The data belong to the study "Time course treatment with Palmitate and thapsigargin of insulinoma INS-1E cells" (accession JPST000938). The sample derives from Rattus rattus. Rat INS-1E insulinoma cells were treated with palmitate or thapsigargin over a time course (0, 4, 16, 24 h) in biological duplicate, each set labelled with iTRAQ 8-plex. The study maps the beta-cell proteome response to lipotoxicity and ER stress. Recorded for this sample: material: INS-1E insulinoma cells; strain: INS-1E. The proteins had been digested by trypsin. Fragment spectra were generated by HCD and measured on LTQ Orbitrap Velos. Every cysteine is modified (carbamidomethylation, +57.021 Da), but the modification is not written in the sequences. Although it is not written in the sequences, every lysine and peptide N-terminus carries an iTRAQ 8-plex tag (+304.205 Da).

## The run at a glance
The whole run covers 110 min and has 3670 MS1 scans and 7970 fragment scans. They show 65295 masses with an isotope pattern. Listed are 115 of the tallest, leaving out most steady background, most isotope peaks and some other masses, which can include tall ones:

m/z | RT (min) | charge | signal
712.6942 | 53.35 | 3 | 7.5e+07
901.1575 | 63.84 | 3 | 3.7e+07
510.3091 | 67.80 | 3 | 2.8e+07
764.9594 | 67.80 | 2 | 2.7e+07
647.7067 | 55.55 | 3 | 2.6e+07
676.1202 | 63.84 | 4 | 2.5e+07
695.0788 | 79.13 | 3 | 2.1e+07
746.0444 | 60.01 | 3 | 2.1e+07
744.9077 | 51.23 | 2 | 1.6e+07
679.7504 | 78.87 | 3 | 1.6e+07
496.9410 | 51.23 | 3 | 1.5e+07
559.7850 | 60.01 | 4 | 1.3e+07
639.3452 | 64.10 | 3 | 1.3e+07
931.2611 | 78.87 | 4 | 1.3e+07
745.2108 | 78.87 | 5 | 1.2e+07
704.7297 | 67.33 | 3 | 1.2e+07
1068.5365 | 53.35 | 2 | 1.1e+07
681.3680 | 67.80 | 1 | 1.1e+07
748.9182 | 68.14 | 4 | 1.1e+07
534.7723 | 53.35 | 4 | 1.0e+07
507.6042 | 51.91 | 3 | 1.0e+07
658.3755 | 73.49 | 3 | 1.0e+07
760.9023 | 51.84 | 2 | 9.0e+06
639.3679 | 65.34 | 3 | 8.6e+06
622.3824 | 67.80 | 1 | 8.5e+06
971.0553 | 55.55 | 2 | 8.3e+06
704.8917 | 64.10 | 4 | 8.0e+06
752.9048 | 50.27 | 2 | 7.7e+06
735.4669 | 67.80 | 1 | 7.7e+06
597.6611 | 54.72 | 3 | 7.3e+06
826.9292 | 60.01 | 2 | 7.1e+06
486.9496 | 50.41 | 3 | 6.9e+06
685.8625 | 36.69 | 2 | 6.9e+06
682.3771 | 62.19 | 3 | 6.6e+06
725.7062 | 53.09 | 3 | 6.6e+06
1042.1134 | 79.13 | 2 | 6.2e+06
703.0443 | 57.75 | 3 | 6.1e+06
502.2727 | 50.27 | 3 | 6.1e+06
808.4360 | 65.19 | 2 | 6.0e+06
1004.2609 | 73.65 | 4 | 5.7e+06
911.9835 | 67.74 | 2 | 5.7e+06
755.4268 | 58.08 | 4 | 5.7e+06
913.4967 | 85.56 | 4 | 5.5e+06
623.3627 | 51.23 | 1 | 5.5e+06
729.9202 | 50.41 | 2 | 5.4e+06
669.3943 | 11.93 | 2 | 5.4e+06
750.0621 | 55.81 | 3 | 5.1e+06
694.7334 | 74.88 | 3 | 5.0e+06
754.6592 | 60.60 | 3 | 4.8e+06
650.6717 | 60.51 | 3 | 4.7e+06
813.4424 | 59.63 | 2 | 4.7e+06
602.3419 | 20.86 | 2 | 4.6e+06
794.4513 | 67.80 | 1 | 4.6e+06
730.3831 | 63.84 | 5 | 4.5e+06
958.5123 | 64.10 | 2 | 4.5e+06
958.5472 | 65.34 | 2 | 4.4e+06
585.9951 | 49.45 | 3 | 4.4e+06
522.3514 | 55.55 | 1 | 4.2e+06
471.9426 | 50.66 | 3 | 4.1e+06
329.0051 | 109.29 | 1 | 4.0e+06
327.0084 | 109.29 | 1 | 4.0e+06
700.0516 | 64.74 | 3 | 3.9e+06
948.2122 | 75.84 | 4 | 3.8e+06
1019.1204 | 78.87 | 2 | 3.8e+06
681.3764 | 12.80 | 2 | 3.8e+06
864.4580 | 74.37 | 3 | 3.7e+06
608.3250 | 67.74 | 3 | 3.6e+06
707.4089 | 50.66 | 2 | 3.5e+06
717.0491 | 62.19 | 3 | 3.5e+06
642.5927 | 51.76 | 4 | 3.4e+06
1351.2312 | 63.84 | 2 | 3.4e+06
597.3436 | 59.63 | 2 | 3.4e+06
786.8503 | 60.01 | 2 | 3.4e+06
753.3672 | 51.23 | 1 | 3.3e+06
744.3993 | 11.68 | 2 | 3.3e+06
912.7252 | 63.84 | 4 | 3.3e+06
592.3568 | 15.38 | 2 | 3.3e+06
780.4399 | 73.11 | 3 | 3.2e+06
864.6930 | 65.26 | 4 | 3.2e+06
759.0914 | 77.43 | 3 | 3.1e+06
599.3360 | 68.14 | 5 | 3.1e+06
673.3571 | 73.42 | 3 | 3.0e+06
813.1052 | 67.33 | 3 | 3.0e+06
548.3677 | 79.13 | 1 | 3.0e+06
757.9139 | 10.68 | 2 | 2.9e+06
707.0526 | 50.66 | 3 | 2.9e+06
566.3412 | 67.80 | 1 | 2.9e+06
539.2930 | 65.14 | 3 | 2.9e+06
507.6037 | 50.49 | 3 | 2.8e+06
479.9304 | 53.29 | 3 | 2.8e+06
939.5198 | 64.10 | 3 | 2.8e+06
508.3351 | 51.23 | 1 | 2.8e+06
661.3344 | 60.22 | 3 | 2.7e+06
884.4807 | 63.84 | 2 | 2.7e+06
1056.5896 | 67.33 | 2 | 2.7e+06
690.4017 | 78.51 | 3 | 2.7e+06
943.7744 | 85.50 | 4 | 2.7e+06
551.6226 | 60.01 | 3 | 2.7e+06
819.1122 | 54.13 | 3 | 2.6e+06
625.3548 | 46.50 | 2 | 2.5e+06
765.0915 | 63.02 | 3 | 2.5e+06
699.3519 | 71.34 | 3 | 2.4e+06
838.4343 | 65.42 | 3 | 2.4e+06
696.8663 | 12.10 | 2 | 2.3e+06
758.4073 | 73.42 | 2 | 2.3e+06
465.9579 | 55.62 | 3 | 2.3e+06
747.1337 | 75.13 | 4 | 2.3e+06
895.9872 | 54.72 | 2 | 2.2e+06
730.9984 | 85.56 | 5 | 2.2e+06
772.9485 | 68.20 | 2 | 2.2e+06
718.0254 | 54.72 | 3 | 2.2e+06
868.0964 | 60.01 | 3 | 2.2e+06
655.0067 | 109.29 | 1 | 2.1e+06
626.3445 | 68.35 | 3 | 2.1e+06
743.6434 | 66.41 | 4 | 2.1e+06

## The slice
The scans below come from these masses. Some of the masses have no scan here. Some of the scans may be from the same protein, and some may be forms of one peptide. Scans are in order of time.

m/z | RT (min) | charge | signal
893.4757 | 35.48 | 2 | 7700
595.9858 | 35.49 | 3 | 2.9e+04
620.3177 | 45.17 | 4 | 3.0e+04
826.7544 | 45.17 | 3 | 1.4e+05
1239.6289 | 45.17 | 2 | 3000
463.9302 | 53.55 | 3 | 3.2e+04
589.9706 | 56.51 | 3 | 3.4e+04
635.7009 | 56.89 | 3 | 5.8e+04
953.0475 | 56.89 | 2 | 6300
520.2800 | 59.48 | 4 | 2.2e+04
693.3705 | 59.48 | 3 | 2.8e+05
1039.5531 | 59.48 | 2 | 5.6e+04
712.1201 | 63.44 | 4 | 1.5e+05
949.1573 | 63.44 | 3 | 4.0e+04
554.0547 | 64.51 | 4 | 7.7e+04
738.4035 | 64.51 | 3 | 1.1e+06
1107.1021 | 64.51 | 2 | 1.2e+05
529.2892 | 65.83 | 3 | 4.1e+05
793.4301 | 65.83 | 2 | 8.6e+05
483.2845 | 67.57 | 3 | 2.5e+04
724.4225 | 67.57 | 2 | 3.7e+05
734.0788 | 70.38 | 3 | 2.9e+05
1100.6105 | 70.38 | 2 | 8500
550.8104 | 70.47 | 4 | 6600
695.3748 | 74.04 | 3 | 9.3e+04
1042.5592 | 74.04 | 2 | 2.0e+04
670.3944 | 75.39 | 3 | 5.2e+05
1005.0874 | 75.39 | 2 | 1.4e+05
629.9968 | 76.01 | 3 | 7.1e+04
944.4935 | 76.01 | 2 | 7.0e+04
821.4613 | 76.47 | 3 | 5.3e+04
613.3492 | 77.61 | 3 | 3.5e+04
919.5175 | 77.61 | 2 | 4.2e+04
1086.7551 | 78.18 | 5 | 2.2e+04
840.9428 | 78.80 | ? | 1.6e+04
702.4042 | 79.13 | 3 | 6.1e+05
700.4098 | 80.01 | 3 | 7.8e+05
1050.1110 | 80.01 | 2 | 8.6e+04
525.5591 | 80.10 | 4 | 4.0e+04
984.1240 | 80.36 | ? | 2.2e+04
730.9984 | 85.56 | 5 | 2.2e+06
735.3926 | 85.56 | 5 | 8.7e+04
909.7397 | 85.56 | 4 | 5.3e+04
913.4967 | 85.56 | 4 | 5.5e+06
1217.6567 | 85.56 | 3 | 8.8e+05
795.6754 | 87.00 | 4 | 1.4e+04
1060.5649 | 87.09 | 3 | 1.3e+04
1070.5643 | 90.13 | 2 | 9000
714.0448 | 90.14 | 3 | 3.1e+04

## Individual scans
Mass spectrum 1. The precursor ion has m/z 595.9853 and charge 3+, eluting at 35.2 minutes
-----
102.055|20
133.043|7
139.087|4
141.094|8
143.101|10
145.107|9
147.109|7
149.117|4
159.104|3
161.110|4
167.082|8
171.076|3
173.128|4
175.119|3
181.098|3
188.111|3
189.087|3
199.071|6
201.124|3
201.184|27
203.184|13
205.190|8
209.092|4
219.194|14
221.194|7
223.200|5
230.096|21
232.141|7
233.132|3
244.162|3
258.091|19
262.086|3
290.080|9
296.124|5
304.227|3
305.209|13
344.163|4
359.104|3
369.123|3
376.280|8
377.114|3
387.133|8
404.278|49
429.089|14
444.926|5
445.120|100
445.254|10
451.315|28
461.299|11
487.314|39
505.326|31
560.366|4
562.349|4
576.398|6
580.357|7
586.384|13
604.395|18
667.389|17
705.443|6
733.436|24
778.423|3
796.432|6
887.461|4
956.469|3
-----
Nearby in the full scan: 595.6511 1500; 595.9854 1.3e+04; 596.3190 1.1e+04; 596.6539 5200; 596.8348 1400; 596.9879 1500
Possible sequences:
#1 VTVEPCESEK 0.99
From: A-kinase anchoring protein 9 (Akap9, A0A0G2K548, Rattus norvegicus)
Explained peaks:
451.315,y1
580.357,y2
667.389,y3
796.432,y4
956.469,y5
404.278,b1
505.326,b2
604.395,b3
733.436,b4
562.349,y2-H2O
778.423,y4-H2O
487.314,b2-H2O
586.384,b3-H2O
376.280,a1
576.398,a3
705.443,a4
359.104,int(CES-H2O)
369.123,int(EPC-H2O)
377.114,int(CES)
387.133,int(EPC)
102.055,imm E
133.043,imm C(cam)
305.209,intact tag

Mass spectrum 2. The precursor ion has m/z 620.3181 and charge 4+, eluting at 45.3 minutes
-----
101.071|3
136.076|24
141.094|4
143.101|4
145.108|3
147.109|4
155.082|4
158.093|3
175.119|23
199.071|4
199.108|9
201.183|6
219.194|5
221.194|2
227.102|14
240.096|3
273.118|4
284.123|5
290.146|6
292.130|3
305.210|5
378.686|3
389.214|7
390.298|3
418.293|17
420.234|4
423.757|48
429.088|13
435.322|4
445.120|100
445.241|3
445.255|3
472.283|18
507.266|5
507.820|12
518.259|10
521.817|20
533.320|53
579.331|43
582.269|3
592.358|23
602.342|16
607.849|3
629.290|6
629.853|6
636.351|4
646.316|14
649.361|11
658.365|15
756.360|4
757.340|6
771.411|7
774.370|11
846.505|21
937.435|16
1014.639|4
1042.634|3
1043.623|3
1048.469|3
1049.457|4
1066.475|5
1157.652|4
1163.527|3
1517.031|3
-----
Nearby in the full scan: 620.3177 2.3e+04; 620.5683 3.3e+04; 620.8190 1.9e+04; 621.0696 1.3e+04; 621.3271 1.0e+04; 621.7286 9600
Possible sequences:
#1 RLASGGPVDTGPEYQQEVDR 0.99
From: ATP synthase peripheral stalk subunit F6, mitochondrial (Atp5pf, P21571, Rattus norvegicus)
Explained peaks:
175.119,y1
290.146,y2
389.214,y3
518.259,y4
646.316,y5
774.370,y6
937.435,y7
1066.475,y8
1163.527,y9
582.269,y9(2+)
846.505,b6
423.757,b6(2+)
472.283,b7(2+)
1042.634,b8
521.817,b8(2+)
1157.652,b9
579.331,b9(2+)
629.853,b10(2+)
658.365,b11(2+)
771.411,b13(2+)
158.093,y1-NH3
273.118,y2-NH3
629.290,y5-NH3
756.360,y6-H2O
757.340,y6-NH3
378.686,y6-H2O(2+)
1048.469,y8-H2O
1049.457,y8-NH3
649.361,b11-H2O(2+)
1014.639,a8
155.082,int(GP)
199.108,int(PE-CO)
227.102,int(PE)
284.123,int(GPE)
292.130,int(YQ)
101.071,imm Q
136.076,imm Y
305.210,intact tag
1043.623,b8 iso1

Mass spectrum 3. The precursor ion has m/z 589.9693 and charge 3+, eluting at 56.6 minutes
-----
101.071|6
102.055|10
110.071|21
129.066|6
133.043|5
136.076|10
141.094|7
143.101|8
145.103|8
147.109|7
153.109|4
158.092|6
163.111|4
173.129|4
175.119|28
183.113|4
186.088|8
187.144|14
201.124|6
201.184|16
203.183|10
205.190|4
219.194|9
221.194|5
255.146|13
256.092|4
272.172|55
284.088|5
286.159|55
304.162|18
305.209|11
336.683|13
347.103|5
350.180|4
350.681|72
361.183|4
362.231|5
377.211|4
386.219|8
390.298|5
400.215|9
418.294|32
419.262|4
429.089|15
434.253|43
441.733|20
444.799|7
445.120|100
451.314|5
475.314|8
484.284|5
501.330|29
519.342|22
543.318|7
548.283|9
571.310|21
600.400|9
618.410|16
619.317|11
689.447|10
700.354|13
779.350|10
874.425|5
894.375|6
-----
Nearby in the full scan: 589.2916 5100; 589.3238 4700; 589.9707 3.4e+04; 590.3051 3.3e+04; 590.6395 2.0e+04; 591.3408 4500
Possible sequences:
#1 ITVAGQDCAFEPR 0.99
From: Plexin-B2 (Plxnb2, A6K7K6, Rattus norvegicus)
Explained peaks:
175.119,y1
272.172,y2
548.283,y4
619.317,y5
779.350,y6
894.375,y7
418.294,b1
519.342,b2
618.410,b3
689.447,b4
158.092,y1-NH3
255.146,y2-NH3
501.330,b2-H2O
600.400,b3-H2O
390.298,a1
347.103,int(DCA)
101.071,imm Q
102.055,imm E
133.043,imm C(cam)
305.209,intact tag

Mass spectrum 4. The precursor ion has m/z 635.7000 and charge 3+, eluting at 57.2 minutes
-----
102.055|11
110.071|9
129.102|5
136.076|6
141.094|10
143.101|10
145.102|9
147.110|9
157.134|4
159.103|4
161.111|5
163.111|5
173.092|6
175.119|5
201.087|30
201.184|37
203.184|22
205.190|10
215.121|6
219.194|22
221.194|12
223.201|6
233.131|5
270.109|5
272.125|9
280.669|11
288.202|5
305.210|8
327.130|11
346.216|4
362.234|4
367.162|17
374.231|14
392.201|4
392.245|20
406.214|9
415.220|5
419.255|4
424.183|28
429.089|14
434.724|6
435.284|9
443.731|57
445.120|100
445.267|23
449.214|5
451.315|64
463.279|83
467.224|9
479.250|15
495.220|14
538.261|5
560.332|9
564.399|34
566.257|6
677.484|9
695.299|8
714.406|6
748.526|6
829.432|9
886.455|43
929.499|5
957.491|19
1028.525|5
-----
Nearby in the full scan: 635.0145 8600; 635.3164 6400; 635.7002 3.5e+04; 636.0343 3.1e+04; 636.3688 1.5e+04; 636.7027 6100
Possible sequences:
#1 SAPPGDGAAEALLK 0.99
From: Fatty acid desaturase 6 (Fads6, D3ZEE9, Rattus norvegicus)
Explained peaks:
451.315,y1
564.399,y2
677.484,y3
748.526,y4
392.245,b1
463.279,b2
560.332,b3
714.406,b5
829.432,b6
886.455,b7
957.491,b8
1028.525,b9
445.267,b2-H2O
435.284,a2
929.499,a8
270.109,int(PGD)
272.125,int(AAE)
327.130,int(PGDG)
367.162,int(PPGD)
424.183,int(PPGDG)
495.220,int(PPGDGA)
102.055,imm E
305.210,intact tag

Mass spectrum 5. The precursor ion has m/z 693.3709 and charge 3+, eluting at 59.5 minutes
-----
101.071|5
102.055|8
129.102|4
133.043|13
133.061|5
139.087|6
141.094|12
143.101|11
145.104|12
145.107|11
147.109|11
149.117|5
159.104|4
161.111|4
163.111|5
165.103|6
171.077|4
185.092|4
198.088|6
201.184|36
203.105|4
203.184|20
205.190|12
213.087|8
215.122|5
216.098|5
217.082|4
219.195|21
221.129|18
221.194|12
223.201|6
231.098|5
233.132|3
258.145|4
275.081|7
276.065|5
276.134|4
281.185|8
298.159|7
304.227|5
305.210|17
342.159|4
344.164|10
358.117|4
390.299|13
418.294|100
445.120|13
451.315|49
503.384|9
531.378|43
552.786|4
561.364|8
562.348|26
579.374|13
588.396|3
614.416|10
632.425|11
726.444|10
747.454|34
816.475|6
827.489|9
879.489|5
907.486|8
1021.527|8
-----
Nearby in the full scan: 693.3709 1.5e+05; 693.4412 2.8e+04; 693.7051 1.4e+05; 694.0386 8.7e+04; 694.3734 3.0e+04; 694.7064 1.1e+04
Possible sequences:
#1 LLTDCNTETFQK 0.99
From: Vacuolar protein sorting-associated protein 53 homolog (Vps53, A6HGU5, Rattus norvegicus)
Explained peaks:
451.315,y1
579.374,y2
726.444,y3
827.489,y4
418.294,b1
531.378,b2
632.425,b3
747.454,b4
907.486,b5
1021.527,b6
561.364,y2-H2O
562.348,y2-NH3
614.416,b3-H2O
390.299,a1
503.384,a2
879.489,a5
198.088,int(NT-H2O)
203.105,int(TE-CO)
213.087,int(TE-H2O)
216.098,int(NT)
217.082,int(TD)
231.098,int(TE)
275.081,int(CN)
276.065,int(DC)
276.134,int(FQ)
101.071,imm Q
102.055,imm E
133.043,imm C(cam)
305.210,intact tag

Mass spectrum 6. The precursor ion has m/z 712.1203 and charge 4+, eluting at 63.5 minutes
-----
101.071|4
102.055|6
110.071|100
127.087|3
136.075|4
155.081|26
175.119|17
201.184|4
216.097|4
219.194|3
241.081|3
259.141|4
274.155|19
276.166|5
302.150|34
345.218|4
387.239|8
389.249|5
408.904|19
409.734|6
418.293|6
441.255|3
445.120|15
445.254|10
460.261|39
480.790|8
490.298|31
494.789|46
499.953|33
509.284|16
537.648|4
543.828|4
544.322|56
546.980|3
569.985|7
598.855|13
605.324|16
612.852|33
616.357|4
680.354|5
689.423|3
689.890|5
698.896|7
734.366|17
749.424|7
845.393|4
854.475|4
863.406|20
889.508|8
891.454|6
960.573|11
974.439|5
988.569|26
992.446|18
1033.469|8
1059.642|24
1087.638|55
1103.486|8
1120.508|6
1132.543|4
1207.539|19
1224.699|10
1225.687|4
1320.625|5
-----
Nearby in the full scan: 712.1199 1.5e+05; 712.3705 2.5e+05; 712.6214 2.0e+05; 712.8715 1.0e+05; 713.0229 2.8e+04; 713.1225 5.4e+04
Possible sequences:
#1 LRDEAVVHPGFLSQEEEDTLTR 0.99
From: Alpha-ketoglutarate-dependent dioxygenase alkB homolog 7, mitochondrial (Alkbh7, M0R7T2, Rattus norvegicus)
Explained peaks:
175.119,y1
276.166,y2
389.249,y3
490.298,y4
605.324,y5
734.366,y6
863.406,y7
992.446,y8
1120.508,y9
1207.539,y10
1320.625,y11
418.293,b1
689.423,b3
345.218,b3(2+)
409.734,b4(2+)
889.508,b5
445.254,b5(2+)
988.569,b6
494.789,b6(2+)
1087.638,b7
544.322,b7(2+)
1224.699,b8
612.852,b8(2+)
408.904,b8(3+)
441.255,b9(3+)
689.890,b10(2+)
460.261,b10(3+)
509.284,b11(3+)
546.980,b12(3+)
259.141,y2-NH3
845.393,y7-H2O
974.439,y8-H2O
1103.486,y9-NH3
854.475,b13-H2O(2+)
960.573,a6
1059.642,a7
127.087,int(PG-CO)
155.081,int(PG)
216.097,int(SQ)
302.150,int(PGF)
101.071,imm Q
102.055,imm E
110.071,imm H
1225.687,b8 iso1

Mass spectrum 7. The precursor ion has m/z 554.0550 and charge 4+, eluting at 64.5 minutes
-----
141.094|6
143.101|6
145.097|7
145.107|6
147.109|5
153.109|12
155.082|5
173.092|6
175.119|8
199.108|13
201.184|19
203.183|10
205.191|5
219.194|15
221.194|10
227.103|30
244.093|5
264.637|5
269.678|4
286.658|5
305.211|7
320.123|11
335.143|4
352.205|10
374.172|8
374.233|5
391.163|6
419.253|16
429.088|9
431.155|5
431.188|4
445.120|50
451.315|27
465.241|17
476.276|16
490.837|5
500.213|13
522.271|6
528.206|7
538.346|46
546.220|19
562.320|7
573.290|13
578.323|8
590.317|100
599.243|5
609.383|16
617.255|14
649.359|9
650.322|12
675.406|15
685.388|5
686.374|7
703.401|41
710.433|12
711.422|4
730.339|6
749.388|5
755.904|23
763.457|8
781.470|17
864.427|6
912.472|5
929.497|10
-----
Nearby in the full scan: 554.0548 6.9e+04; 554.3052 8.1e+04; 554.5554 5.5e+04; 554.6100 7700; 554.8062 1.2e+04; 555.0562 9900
Possible sequences:
#1 NGNLPEFGDAIATASK 0.99
From: Talin 1 (Tln1, G3V852, Rattus norvegicus)
Explained peaks:
451.315,y1
538.346,y2
269.678,y2(2+)
609.383,y3
710.433,y4
781.470,y5
755.904,y12(2+)
419.253,b1
476.276,b2
590.317,b3
703.401,b4
929.497,b6
763.457,y5-H2O
573.290,b3-NH3
685.388,b4-H2O
686.374,b4-NH3
912.472,b6-NH3
562.320,a3
675.406,a4
145.097,int(AT-CO)
155.082,int(AT-H2O)
173.092,int(AT)
199.108,int(PE-CO)
227.103,int(PE)
244.093,int(GDA)
320.123,int(FGD)
374.172,int(PEF)
391.163,int(FGDA)
431.188,int(PEFG)
546.220,int(PEFGD)
617.255,int(PEFGDA)
305.211,intact tag

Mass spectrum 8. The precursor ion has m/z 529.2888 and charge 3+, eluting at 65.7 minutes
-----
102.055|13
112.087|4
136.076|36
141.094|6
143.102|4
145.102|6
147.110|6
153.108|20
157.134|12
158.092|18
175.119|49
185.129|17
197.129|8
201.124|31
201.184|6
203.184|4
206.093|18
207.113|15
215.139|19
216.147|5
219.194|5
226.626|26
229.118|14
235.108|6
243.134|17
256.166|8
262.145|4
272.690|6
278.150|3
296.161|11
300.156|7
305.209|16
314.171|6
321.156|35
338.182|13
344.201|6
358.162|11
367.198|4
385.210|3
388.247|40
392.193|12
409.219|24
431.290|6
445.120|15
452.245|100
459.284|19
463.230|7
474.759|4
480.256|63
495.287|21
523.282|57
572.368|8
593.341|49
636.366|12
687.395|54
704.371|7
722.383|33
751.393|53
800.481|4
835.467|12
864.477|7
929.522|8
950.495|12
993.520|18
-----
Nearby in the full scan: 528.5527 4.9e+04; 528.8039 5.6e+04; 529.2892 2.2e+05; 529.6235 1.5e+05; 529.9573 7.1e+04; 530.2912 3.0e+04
Possible sequences:
#1 M[Oxidation]ALDIEIAAYR 0.99
From: Alpha-internexin (Ina, P23565, Rattus norvegicus) (or a close relative)
Explained peaks:
175.119,y1
338.182,y2
409.219,y3
480.256,y4
593.341,y5
722.383,y6
835.467,y7
950.495,y8
452.245,b1
523.282,b2
636.366,b3
751.393,b4
864.477,b5
993.520,b6
158.092,y1-NH3
321.156,y2-NH3
392.193,y3-NH3
463.230,y4-NH3
704.371,y6-H2O
459.284,b2-CH4SO
572.368,b3-CH4SO
687.395,b4-CH4SO
800.481,b5-CH4SO
929.522,b6-CH4SO
495.287,a2
157.134,int(AL-CO)
185.129,int(AL)
201.124,int(LD-CO)
207.113,int(AY-CO)
215.139,int(IE-CO)
229.118,int(LD)
235.108,int(AY)
243.134,int(IE)
256.166,int(IAA)
296.161,int(EIA-H2O)
300.156,int(ALD)
314.171,int(EIA)
358.162,int(DIE)
385.210,int(EIAA)
102.055,imm E
112.087,imm R-NH3
136.076,imm Y
305.209,intact tag

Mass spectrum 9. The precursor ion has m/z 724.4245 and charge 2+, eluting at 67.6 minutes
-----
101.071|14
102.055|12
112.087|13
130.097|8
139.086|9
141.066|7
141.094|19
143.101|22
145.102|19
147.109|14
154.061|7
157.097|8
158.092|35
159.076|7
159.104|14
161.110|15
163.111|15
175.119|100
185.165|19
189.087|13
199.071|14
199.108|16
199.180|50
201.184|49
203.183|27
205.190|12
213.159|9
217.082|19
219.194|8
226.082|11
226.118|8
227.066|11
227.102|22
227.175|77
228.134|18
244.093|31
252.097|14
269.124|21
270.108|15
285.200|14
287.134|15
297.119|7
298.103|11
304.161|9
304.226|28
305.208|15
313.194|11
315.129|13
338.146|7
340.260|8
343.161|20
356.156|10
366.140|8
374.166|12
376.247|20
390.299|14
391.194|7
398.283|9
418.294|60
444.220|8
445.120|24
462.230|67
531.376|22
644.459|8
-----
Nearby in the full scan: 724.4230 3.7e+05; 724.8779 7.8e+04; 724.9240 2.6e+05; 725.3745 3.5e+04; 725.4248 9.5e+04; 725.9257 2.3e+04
Possible sequences:
#1 LLLVQDASER 0.99
From: STARD3 N-terminal like (Stard3nl, Q5U205, Rattus norvegicus)
Explained peaks:
175.119,y1
304.161,y2
391.194,y3
462.230,y4
418.294,b1
531.376,b2
644.459,b3
158.092,y1-NH3
287.134,y2-NH3
374.166,y3-NH3
444.220,y4-H2O
390.299,a1
315.129,int(QDA)
343.161,int(VQD)
101.071,imm Q
102.055,imm E
112.087,imm R-NH3
305.208,intact tag

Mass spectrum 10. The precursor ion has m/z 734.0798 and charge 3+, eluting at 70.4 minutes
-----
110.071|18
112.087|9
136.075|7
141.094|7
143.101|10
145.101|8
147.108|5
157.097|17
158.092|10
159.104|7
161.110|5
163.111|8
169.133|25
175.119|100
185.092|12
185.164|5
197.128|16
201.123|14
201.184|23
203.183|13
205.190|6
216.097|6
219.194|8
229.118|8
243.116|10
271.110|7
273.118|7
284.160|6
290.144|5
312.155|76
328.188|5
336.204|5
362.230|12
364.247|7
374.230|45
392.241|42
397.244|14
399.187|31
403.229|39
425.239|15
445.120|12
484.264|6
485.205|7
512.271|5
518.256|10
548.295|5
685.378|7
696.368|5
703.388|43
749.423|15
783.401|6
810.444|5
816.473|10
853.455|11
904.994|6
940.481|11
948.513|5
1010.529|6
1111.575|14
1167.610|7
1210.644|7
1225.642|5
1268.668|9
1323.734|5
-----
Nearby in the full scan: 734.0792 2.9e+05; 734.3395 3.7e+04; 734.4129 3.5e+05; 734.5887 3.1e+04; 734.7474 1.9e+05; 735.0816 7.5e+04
Possible sequences:
#1 SPVDIVTGGISPVRDLDR 0.90
From: Lipopolysaccharide-responsive and beige-like anchor protein (Lrba, A0A0G2JYR4, Rattus norvegicus)
Explained peaks:
175.119,y1
290.144,y2
403.229,y3
518.256,y4
749.423,y14(2+)
904.994,y17(2+)
392.241,b1
703.388,b4
816.473,b5
158.092,y1-NH3
273.118,y2-NH3
853.455,y7-NH3
940.481,y8-NH3
1167.610,y11-NH3
1268.668,y12-NH3
685.378,b4-H2O
364.247,a1
216.097,int(TGG)
284.160,int(SPV)
312.155,int(PVD)
328.188,int(VDI)
397.244,int(ISPV)
425.239,int(PVDI)
696.368,int(PVRDLD)
112.087,imm R-NH3

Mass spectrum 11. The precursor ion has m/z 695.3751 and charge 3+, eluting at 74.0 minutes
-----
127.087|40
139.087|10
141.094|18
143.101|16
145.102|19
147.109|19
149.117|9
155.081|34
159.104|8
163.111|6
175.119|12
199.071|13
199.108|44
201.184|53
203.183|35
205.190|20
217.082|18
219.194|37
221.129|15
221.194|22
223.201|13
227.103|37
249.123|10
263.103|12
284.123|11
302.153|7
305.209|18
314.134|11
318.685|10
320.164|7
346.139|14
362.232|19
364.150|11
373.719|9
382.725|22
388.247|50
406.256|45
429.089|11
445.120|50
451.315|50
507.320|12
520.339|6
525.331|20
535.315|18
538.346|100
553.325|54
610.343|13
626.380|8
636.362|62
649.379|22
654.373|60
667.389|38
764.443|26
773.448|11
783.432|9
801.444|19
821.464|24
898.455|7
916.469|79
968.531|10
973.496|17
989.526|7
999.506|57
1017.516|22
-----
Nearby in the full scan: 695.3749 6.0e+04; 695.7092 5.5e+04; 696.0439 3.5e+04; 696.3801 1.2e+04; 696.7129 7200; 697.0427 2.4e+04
Possible sequences:
#1 TFTFDTVFGPESK 0.99
From: Kinesin-like protein (rCG_33740, A6HED4, Rattus norvegicus)
Explained peaks:
451.315,y1
538.346,y2
667.389,y3
764.443,y4
382.725,y4(2+)
821.464,y5
968.531,y6
406.256,b1
553.325,b2
654.373,b3
801.444,b4
916.469,b5
1017.516,b6
520.339,y2-H2O
649.379,y3-H2O
373.719,y4-H2O(2+)
535.315,b2-H2O
636.362,b3-H2O
783.432,b4-H2O
898.455,b5-H2O
999.506,b6-H2O
525.331,a2
626.380,a3
773.448,a4
989.526,a6
127.087,int(GP-CO)
155.081,int(GP)
199.071,int(DT-H2O)
199.108,int(PE-CO)
217.082,int(DT)
221.129,int(FT-CO)
227.103,int(PE)
249.123,int(FT)
263.103,int(FD)
284.123,int(GPE)
302.153,int(FGP)
314.134,int(PES)
346.139,int(TFD-H2O)
364.150,int(TFD)
305.209,intact tag

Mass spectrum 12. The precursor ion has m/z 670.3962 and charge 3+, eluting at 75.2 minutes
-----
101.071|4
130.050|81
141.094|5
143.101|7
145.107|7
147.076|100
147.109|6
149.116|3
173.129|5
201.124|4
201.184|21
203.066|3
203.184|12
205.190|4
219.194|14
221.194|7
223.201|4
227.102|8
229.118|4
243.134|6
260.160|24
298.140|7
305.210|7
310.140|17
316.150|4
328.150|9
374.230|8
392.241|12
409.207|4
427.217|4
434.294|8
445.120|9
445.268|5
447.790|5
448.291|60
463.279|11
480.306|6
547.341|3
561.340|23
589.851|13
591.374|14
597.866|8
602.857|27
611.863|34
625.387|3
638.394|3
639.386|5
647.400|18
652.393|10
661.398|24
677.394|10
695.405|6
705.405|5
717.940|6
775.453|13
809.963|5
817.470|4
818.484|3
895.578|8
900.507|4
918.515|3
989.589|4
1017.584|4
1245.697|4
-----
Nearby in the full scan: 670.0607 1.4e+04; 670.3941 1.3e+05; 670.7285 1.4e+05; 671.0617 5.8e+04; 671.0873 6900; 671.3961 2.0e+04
Possible sequences:
#1 SAKPETVIDSLLQ 0.99
From: Kinesin-like protein (rCG_33740, A6HED4, Rattus norvegicus)
Explained peaks:
147.076,y1
260.160,y2
392.241,b1
463.279,b2
895.578,b3
448.291,b3(2+)
561.340,b5(2+)
611.863,b6(2+)
661.398,b7(2+)
717.940,b8(2+)
775.453,b9(2+)
130.050,y1-NH3
243.134,y2-NH3
445.268,b2-H2O
602.857,b6-H2O(2+)
652.393,b7-H2O(2+)
809.963,b10-H2O(2+)
173.129,int(TV-CO)
201.124,int(TV)
203.066,int(DS)
227.102,int(PE)
229.118,int(ID)
298.140,int(IDS-H2O)
310.140,int(PET-H2O)
316.150,int(IDS)
328.150,int(PET)
427.217,int(PETV)
101.071,imm Q
305.210,intact tag

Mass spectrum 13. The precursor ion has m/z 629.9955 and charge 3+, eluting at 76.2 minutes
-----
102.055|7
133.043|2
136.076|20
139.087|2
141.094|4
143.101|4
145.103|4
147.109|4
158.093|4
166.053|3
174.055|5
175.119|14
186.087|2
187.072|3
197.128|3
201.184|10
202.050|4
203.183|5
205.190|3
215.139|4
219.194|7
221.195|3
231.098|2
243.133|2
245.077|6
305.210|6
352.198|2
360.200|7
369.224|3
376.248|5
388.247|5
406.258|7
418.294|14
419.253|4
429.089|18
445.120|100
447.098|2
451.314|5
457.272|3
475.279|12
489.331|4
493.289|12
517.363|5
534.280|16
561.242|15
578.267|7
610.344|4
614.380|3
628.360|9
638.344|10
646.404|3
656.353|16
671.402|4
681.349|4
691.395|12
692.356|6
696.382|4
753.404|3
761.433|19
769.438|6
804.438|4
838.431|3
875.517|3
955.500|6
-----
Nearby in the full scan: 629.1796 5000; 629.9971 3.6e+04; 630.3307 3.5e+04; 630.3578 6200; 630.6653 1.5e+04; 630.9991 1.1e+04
Possible sequences:
#1 TSYLADEILW[Dioxidation]GQR 0.90
From: ATP-sensitive inward rectifier potassium channel 11 (Kcnj11, P70673, Rattus norvegicus)
Explained peaks:
175.119,y1
360.200,y3
578.267,y4
804.438,y6
406.258,b1
493.289,b2
656.353,b3
769.438,b4
955.500,b6
158.093,y1-NH3
561.242,y4-NH3
475.279,b2-H2O
638.344,b3-H2O
628.360,a3
102.055,imm E
136.076,imm Y
305.210,intact tag

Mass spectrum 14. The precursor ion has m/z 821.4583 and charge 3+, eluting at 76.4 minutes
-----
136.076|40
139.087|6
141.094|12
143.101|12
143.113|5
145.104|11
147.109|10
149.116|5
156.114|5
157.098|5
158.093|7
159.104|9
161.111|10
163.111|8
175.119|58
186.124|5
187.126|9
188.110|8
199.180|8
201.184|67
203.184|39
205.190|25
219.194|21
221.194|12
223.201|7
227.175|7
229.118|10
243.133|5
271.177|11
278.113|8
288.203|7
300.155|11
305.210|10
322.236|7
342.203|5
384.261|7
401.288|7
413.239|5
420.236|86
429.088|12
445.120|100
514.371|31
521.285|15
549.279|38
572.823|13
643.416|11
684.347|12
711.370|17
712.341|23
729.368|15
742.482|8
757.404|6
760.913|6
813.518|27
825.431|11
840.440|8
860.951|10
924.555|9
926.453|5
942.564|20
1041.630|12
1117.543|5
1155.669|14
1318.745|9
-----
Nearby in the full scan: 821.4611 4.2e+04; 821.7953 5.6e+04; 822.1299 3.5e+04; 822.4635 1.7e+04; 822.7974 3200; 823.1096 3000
Possible sequences:
#1 DEYKYNVEAVELLIR 0.99
From: CCR4-NOT transcription complex, subunit 1 (Cnot1, G3V7M0, Rattus norvegicus)
Explained peaks:
175.119,y1
288.203,y2
401.288,y3
514.371,y4
643.416,y5
742.482,y6
813.518,y7
942.564,y8
1041.630,y9
1155.669,y10
1318.745,y11
420.236,b1
549.279,b2
712.341,b3
572.823,b4(2+)
711.370,b6(2+)
760.913,b7(2+)
825.431,b8(2+)
860.951,b9(2+)
158.093,y1-NH3
271.177,y2-NH3
384.261,y3-NH3
924.555,y8-H2O
521.285,a2
684.347,a3
199.180,int(LL-CO)
227.175,int(LL)
229.118,int(VE)
243.133,int(EL)
278.113,int(YN)
300.155,int(VEA)
342.203,int(VEL)
413.239,int(AVEL)
136.076,imm Y
305.210,intact tag

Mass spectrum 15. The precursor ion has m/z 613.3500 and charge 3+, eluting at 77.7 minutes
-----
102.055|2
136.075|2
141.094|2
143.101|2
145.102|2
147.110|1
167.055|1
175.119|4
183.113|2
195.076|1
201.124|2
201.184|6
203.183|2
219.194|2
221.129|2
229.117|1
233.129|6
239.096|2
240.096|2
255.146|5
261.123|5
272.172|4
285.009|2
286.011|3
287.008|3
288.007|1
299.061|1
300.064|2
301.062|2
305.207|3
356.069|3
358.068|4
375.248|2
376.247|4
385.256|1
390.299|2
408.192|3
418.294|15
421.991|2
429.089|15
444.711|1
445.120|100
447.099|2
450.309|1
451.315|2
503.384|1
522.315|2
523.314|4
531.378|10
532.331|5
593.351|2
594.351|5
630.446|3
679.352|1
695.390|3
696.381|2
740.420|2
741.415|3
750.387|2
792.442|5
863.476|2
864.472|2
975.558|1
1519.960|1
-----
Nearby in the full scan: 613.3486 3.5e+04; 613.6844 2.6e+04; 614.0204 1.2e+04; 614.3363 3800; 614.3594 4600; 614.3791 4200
Possible sequences:
#1 IIVETDAPYFLPR 0.99
From: Similar to TatD DNase domain containing 2 (Tatdn2, A6IBT8, Rattus norvegicus)
Explained peaks:
175.119,y1
272.172,y2
385.256,y3
532.331,y4
695.390,y5
792.442,y6
863.476,y7
418.294,b1
531.378,b2
630.446,b3
975.558,b6
255.146,y2-NH3
390.299,a1
503.384,a2
408.192,int(PYF)
102.055,imm E
136.075,imm Y

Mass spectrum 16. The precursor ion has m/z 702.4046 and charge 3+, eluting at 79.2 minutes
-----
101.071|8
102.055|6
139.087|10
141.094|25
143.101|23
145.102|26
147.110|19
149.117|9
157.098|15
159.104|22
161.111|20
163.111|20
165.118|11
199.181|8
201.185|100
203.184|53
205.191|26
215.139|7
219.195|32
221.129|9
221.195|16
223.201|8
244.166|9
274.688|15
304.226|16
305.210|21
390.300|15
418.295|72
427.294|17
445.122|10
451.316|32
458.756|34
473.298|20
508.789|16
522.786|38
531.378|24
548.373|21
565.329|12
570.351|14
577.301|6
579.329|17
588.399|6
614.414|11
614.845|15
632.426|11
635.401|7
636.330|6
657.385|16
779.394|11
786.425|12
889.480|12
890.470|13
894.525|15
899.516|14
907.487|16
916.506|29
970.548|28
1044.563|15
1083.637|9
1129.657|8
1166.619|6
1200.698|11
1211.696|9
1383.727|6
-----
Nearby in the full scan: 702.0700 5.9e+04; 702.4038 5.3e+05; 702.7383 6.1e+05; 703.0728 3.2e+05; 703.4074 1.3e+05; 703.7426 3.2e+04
Possible sequences: none found

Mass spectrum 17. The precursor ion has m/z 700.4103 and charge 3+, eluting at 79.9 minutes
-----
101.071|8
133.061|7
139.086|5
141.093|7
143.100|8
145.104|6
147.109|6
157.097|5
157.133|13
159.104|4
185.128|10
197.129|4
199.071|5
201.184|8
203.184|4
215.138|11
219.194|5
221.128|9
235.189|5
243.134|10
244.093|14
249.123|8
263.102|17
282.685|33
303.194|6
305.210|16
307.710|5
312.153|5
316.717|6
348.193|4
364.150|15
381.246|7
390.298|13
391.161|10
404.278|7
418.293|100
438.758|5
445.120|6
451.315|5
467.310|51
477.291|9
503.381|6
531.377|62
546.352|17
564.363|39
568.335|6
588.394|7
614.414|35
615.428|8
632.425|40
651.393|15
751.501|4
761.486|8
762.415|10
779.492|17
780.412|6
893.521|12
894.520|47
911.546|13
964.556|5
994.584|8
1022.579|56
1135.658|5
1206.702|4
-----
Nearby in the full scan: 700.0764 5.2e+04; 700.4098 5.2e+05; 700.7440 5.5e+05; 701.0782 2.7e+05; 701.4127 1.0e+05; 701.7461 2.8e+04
Possible sequences:
#1 ILTFDQLALESP[Oxidation]K 0.90
From: Large ribosomal subunit protein eL18 (Rpl18, P12001, Rattus norvegicus)
Explained peaks:
451.315,y1
564.363,y2
282.685,y2(2+)
651.393,y3
893.521,y5
964.556,y6
418.293,b1
531.377,b2
632.425,b3
779.492,b4
894.520,b5
1022.579,b6
1135.658,b7
1206.702,b8
546.352,y2-H2O
762.415,y4-H2O
614.414,b3-H2O
761.486,b4-H2O
390.298,a1
503.381,a2
751.501,a4
994.584,a6
157.133,int(LA-CO)
185.128,int(LA)
197.129,int(LT-H2O)
215.138,int(LT)
221.128,int(TF-CO)
243.134,int(LE)
244.093,int(DQ)
249.123,int(TF)
263.102,int(FD)
364.150,int(TFD)
391.161,int(FDQ)
101.071,imm Q
305.210,intact tag
615.428,b3-H2O iso1

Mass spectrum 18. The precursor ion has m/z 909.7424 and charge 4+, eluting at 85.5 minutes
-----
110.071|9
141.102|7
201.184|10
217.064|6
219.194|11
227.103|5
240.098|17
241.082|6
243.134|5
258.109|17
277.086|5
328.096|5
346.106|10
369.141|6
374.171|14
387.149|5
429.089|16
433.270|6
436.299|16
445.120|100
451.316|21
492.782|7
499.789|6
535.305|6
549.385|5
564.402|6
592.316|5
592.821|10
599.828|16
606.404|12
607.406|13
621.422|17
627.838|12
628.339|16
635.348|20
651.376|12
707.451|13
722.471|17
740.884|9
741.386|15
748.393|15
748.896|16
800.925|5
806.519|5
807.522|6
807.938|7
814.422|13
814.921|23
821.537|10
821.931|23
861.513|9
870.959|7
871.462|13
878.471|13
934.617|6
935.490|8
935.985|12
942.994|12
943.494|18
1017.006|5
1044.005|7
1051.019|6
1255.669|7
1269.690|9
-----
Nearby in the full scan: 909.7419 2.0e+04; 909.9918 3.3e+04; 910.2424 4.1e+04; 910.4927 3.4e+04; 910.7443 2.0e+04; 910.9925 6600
Possible sequences:
#1 QFAPIHAEAPEFIEMSVEQEILVTGIK isolated at M+1 0.70
#2 QFAPIHAEAPEFIEMSVEQ[Deamidated]EILVTGIK 0.25
Deamidation and a 13C precursor both add about 1 Da.
From: ATP synthase F(1) complex catalytic subunit beta, mitochondrial (Atp5f1b, P10719, Rattus norvegicus)
Explained peaks, taking the likeliest candidate:
451.316,y1
564.402,y2
621.422,y3
722.471,y4
821.537,y5
934.617,y6
433.270,b1
651.376,b3
861.513,b5
499.789,b6(2+)
535.305,b7(2+)
599.828,b8(2+)
1269.690,b9
635.348,b9(2+)
748.393,b11(2+)
821.931,b12(2+)
878.471,b13(2+)
942.994,b14(2+)
369.141,int(EQE-H2O)
374.171,int(PEF)
387.149,int(EQE)
110.071,imm H
748.896,b11(2+) iso1
943.494,b14(2+) iso1

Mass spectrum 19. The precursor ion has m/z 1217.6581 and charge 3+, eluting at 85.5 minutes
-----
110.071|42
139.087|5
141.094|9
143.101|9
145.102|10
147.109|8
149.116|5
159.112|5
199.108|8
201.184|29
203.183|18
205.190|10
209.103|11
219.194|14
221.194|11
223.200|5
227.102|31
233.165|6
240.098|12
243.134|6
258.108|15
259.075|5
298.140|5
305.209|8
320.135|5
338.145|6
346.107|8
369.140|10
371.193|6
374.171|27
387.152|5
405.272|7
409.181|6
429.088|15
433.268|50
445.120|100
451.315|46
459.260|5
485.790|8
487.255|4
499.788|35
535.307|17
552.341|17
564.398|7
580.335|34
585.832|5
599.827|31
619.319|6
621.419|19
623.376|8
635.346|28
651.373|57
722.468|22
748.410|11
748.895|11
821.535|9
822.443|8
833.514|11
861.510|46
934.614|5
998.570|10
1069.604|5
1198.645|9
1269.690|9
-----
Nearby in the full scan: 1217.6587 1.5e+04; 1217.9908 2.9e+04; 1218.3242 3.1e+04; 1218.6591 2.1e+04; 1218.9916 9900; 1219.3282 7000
Possible sequences:
#1 QFAPIHAEAPEFIEM[Oxidation]SVEQEILVTGIK 0.99
From: ATP synthase F(1) complex catalytic subunit beta, mitochondrial (Atp5f1b, P10719, Rattus norvegicus)
Explained peaks:
451.315,y1
564.398,y2
621.419,y3
722.468,y4
821.535,y5
934.614,y6
433.268,b1
580.335,b2
651.373,b3
861.510,b5
998.570,b6
499.788,b6(2+)
1069.604,b7
535.307,b7(2+)
1198.645,b8
599.827,b8(2+)
1269.690,b9
635.346,b9(2+)
405.272,a1
552.341,a2
623.376,a3
833.514,a5
199.108,int(PE-CO)
209.103,int(HA)
227.102,int(PE)
240.098,int(EQ-H2O)
243.134,int(IE)
258.108,int(EQ)
298.140,int(EAP)
320.135,int(HAE-H2O)
338.145,int(HAE)
369.140,int(EQE-H2O)
371.193,int(QEI)
374.171,int(PEF)
387.152,int(EQE)
409.181,int(HAEA)
487.255,int(PEFI)
619.319,int(PIHAEA)
110.071,imm H
305.209,intact tag

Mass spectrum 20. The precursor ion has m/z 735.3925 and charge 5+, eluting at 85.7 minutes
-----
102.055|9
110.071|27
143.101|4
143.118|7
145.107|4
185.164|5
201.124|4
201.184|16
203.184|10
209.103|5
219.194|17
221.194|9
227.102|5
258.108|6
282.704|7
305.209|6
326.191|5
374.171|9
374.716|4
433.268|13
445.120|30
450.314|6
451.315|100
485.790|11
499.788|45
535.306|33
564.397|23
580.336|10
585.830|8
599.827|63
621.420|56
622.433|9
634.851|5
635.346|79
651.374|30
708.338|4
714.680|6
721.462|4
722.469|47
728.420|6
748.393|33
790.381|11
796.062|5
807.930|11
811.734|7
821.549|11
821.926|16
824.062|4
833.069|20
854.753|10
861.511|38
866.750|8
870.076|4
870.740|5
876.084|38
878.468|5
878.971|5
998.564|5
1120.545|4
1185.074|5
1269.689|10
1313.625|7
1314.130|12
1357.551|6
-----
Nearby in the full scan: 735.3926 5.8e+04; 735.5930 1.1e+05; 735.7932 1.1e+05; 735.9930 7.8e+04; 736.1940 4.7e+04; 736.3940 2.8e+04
Against scan 19, the neutral mass is about 21.97 Da heavier. Recurring here: scan 19's b7(2+), b8(2+), b9, b9(2+), y1, y2, y3 and y4.
Possible sequences:
#1 QFAPIHAEAPEFIEM[Oxidation]SVEQEILVTGIK plus a sodium ion in place of a proton (+21.982 Da), site not determined 0.90
From: ATP synthase F(1) complex catalytic subunit beta, mitochondrial (Atp5f1b, P10719, Rattus norvegicus)
Explained peaks:
451.315,y1
564.397,y2
282.704,y2(2+)
621.420,y3
722.469,y4
433.268,b1
580.336,b2
651.374,b3
861.511,b5
998.564,b6
499.788,b6(2+)
535.306,b7(2+)
599.827,b8(2+)
1269.689,b9
635.346,b9(2+)
748.393,b11(2+)
821.926,b12(2+)
878.468,b13(2+)
1120.545,b17(2+)
1185.074,b18(2+)
1313.625,b20(2+)
201.124,int(VT)
209.103,int(HA)
227.102,int(PE)
258.108,int(EQ)
374.171,int(PEF)
102.055,imm E
110.071,imm H
305.209,intact tag
622.433,y3 iso1
878.971,b13(2+) iso1
1314.130,b20(2+) iso1

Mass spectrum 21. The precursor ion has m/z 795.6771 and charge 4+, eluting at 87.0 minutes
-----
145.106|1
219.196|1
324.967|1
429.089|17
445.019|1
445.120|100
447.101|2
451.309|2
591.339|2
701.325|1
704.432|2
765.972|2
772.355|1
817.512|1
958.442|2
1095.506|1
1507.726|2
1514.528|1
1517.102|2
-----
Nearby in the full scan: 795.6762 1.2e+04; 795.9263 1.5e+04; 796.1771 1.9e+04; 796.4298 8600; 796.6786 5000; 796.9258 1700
Possible sequences:
#1 TANLLAEGLSLVVSPDSIHSVAPENEGR 0.90
From: Transmembrane protein 43 (Tmem43, Q5XIP9, Rattus norvegicus)
Explained peaks:
701.325,y6
772.355,y7
958.442,y9
1095.506,y10
1507.726,y14
591.339,b3
704.432,b4
817.512,b5

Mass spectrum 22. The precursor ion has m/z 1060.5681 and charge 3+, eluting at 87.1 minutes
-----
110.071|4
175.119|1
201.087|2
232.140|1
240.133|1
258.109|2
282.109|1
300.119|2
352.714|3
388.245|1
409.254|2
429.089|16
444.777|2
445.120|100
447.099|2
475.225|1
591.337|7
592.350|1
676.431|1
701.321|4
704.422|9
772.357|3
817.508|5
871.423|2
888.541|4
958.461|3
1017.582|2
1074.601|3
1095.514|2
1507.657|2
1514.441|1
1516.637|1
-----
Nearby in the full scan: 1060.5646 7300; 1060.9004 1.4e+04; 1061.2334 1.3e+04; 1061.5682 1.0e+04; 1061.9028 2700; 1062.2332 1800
The same neutral mass as scan 21, in a different charge state and at about the same time. Recurring here: scan 21's b3, b4, b5, y6, y7, y9 and y10.
Possible sequences:
#1 TANLLAEGLSLVVSPDSIHSVAPENEGR 0.99
From: Transmembrane protein 43 (Tmem43, Q5XIP9, Rattus norvegicus)
Explained peaks:
175.119,y1
232.140,y2
475.225,y4
701.321,y6
772.357,y7
871.423,y8
958.461,y9
1095.514,y10
591.337,b3
704.422,b4
817.508,b5
888.541,b6
1017.582,b7
1074.601,b8
676.431,a4
258.109,int(AEG)
282.109,int(SPD-H2O)
300.119,int(SPD)
110.071,imm H
592.350,b3 iso1

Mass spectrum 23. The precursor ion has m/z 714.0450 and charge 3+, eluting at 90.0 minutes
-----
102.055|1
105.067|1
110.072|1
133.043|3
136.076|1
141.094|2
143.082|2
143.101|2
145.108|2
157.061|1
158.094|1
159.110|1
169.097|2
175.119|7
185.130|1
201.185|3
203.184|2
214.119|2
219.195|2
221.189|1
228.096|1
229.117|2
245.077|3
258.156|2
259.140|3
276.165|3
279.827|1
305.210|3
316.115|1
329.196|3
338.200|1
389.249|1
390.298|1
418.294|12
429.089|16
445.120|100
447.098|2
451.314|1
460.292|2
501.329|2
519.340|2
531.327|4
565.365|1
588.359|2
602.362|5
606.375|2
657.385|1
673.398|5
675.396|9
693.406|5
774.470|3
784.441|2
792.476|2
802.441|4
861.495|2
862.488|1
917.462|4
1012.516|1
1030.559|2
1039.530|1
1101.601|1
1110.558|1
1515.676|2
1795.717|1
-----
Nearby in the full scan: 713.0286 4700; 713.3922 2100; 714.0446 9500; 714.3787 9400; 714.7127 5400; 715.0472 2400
Possible sequences:
#1 LTSSVSCALDEAAAALTR 0.99
From: Ankyrin repeat domain-containing protein 17 (Ankrd17, A0A8I6AAR9, Rattus norvegicus)
Explained peaks:
175.119,y1
276.165,y2
389.249,y3
460.292,y4
531.327,y5
602.362,y6
673.398,y7
802.441,y8
917.462,y9
1030.559,y10
1101.601,y11
418.294,b1
519.340,b2
606.375,b3
693.406,b4
792.476,b5
1039.530,b7
1110.558,b8
158.094,y1-NH3
258.156,y2-H2O
259.140,y2-NH3
784.441,y8-H2O
1012.516,y10-H2O
501.329,b2-H2O
588.359,b3-H2O
675.396,b4-H2O
774.470,b5-H2O
861.495,b6-H2O
390.298,a1
214.119,int(AAA)
316.115,int(DEA)
102.055,imm E
133.043,imm C(cam)
305.210,intact tag
862.488,b6-H2O iso1

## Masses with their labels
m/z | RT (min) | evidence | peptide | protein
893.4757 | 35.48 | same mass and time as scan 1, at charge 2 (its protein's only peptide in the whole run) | VTVEPCESEK | Akap9 (rests on one peptide)
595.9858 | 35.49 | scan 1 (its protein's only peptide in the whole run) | VTVEPCESEK | Akap9 (rests on one peptide)
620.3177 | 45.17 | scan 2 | RLASGGPVDTGPEYQQEVDR | Atp5pf
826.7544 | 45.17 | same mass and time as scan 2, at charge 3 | RLASGGPVDTGPEYQQEVDR | Atp5pf
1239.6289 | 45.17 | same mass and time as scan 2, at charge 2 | RLASGGPVDTGPEYQQEVDR | Atp5pf
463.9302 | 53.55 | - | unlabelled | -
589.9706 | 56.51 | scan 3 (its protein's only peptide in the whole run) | ITVAGQDCAFEPR | Plxnb2 (rests on one peptide)
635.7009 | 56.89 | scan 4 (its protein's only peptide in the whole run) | SAPPGDGAAEALLK | Fads6 (rests on one peptide)
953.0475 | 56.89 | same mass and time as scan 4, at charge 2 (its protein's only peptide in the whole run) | SAPPGDGAAEALLK | Fads6 (rests on one peptide)
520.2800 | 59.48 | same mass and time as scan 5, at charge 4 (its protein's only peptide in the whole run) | LLTDCNTETFQK | Vps53 (rests on one peptide)
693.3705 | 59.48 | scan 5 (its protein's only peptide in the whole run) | LLTDCNTETFQK | Vps53 (rests on one peptide)
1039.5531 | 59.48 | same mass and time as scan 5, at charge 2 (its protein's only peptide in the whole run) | LLTDCNTETFQK | Vps53 (rests on one peptide)
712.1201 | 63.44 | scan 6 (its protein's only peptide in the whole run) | LRDEAVVHPGFLSQEEEDTLTR | Alkbh7 (rests on one peptide)
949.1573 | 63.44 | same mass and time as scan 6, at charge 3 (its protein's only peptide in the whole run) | LRDEAVVHPGFLSQEEEDTLTR | Alkbh7 (rests on one peptide)
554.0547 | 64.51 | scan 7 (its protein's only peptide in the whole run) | NGNLPEFGDAIATASK | Tln1 (rests on one peptide)
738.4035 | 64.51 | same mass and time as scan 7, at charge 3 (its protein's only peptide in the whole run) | NGNLPEFGDAIATASK | Tln1 (rests on one peptide)
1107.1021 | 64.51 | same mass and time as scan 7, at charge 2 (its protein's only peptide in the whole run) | NGNLPEFGDAIATASK | Tln1 (rests on one peptide)
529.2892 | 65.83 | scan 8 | M[Oxidation]ALDIEIAAYR | Ina (or a close relative)
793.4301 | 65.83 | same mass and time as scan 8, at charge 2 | M[Oxidation]ALDIEIAAYR | Ina (or a close relative)
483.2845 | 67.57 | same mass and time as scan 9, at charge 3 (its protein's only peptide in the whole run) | LLLVQDASER | Stard3nl (rests on one peptide)
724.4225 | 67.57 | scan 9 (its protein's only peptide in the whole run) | LLLVQDASER | Stard3nl (rests on one peptide)
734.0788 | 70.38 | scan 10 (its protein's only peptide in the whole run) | SPVDIVTGGISPVRDLDR | Lrba (rests on one peptide)
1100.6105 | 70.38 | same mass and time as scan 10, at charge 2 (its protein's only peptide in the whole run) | SPVDIVTGGISPVRDLDR | Lrba (rests on one peptide)
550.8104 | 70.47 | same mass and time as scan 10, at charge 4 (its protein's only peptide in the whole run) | SPVDIVTGGISPVRDLDR | Lrba (rests on one peptide)
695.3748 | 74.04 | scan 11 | TFTFDTVFGPESK | Kinesin-like protein (A6HED4)
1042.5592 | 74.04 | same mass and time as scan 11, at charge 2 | TFTFDTVFGPESK | Kinesin-like protein (A6HED4)
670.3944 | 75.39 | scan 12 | SAKPETVIDSLLQ | Kinesin-like protein (A6HED4)
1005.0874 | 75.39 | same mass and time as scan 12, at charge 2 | SAKPETVIDSLLQ | Kinesin-like protein (A6HED4)
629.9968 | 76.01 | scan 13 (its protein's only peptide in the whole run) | TSYLADEILW[Dioxidation]GQR | Kcnj11 (rests on one peptide)
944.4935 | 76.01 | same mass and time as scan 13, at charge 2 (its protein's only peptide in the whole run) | TSYLADEILW[Dioxidation]GQR | Kcnj11 (rests on one peptide)
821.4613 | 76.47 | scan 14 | DEYKYNVEAVELLIR | Cnot1
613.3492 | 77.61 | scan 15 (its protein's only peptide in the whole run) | IIVETDAPYFLPR | Tatdn2 (rests on one peptide)
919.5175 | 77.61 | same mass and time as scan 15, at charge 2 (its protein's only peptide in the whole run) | IIVETDAPYFLPR | Tatdn2 (rests on one peptide)
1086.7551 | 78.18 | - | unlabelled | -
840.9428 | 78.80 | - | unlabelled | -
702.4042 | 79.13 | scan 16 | unlabelled | -
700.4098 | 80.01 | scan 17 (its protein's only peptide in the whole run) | ILTFDQLALESP[Oxidation]K | Rpl18 (rests on one peptide)
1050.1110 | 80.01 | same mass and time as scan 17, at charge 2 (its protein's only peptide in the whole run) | ILTFDQLALESP[Oxidation]K | Rpl18 (rests on one peptide)
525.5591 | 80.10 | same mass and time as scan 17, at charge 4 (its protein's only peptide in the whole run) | ILTFDQLALESP[Oxidation]K | Rpl18 (rests on one peptide)
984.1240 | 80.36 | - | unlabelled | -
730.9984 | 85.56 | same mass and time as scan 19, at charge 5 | QFAPIHAEAPEFIEM[Oxidation]SVEQEILVTGIK | Atp5f1b
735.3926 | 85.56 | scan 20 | QFAPIHAEAPEFIEM[Oxidation]SVEQEILVTGIK, carrying a sodium ion in place of a proton (+21.982 Da) at an undetermined site | Atp5f1b
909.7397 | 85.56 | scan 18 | QFAPIHAEAPEFIEMSVEQEILVTGIK isolated at M+1 (uncertain) | Atp5f1b
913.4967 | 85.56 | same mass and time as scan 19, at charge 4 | QFAPIHAEAPEFIEM[Oxidation]SVEQEILVTGIK | Atp5f1b
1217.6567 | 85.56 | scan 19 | QFAPIHAEAPEFIEM[Oxidation]SVEQEILVTGIK | Atp5f1b
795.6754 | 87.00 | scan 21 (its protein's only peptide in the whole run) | TANLLAEGLSLVVSPDSIHSVAPENEGR | Tmem43 (rests on one peptide)
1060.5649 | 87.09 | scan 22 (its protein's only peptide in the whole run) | TANLLAEGLSLVVSPDSIHSVAPENEGR | Tmem43 (rests on one peptide)
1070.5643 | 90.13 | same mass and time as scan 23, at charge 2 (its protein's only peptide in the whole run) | LTSSVSCALDEAAAALTR | Ankrd17 (rests on one peptide)
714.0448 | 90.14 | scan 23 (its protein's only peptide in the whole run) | LTSSVSCALDEAAAALTR | Ankrd17 (rests on one peptide)

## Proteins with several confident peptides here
- Scans 11 and 12: 2 peptides of Kinesin-like protein (rCG_33740, A6HED4, Rattus norvegicus). These scans cover residues 30-42 and 657-669 of its 669 residues.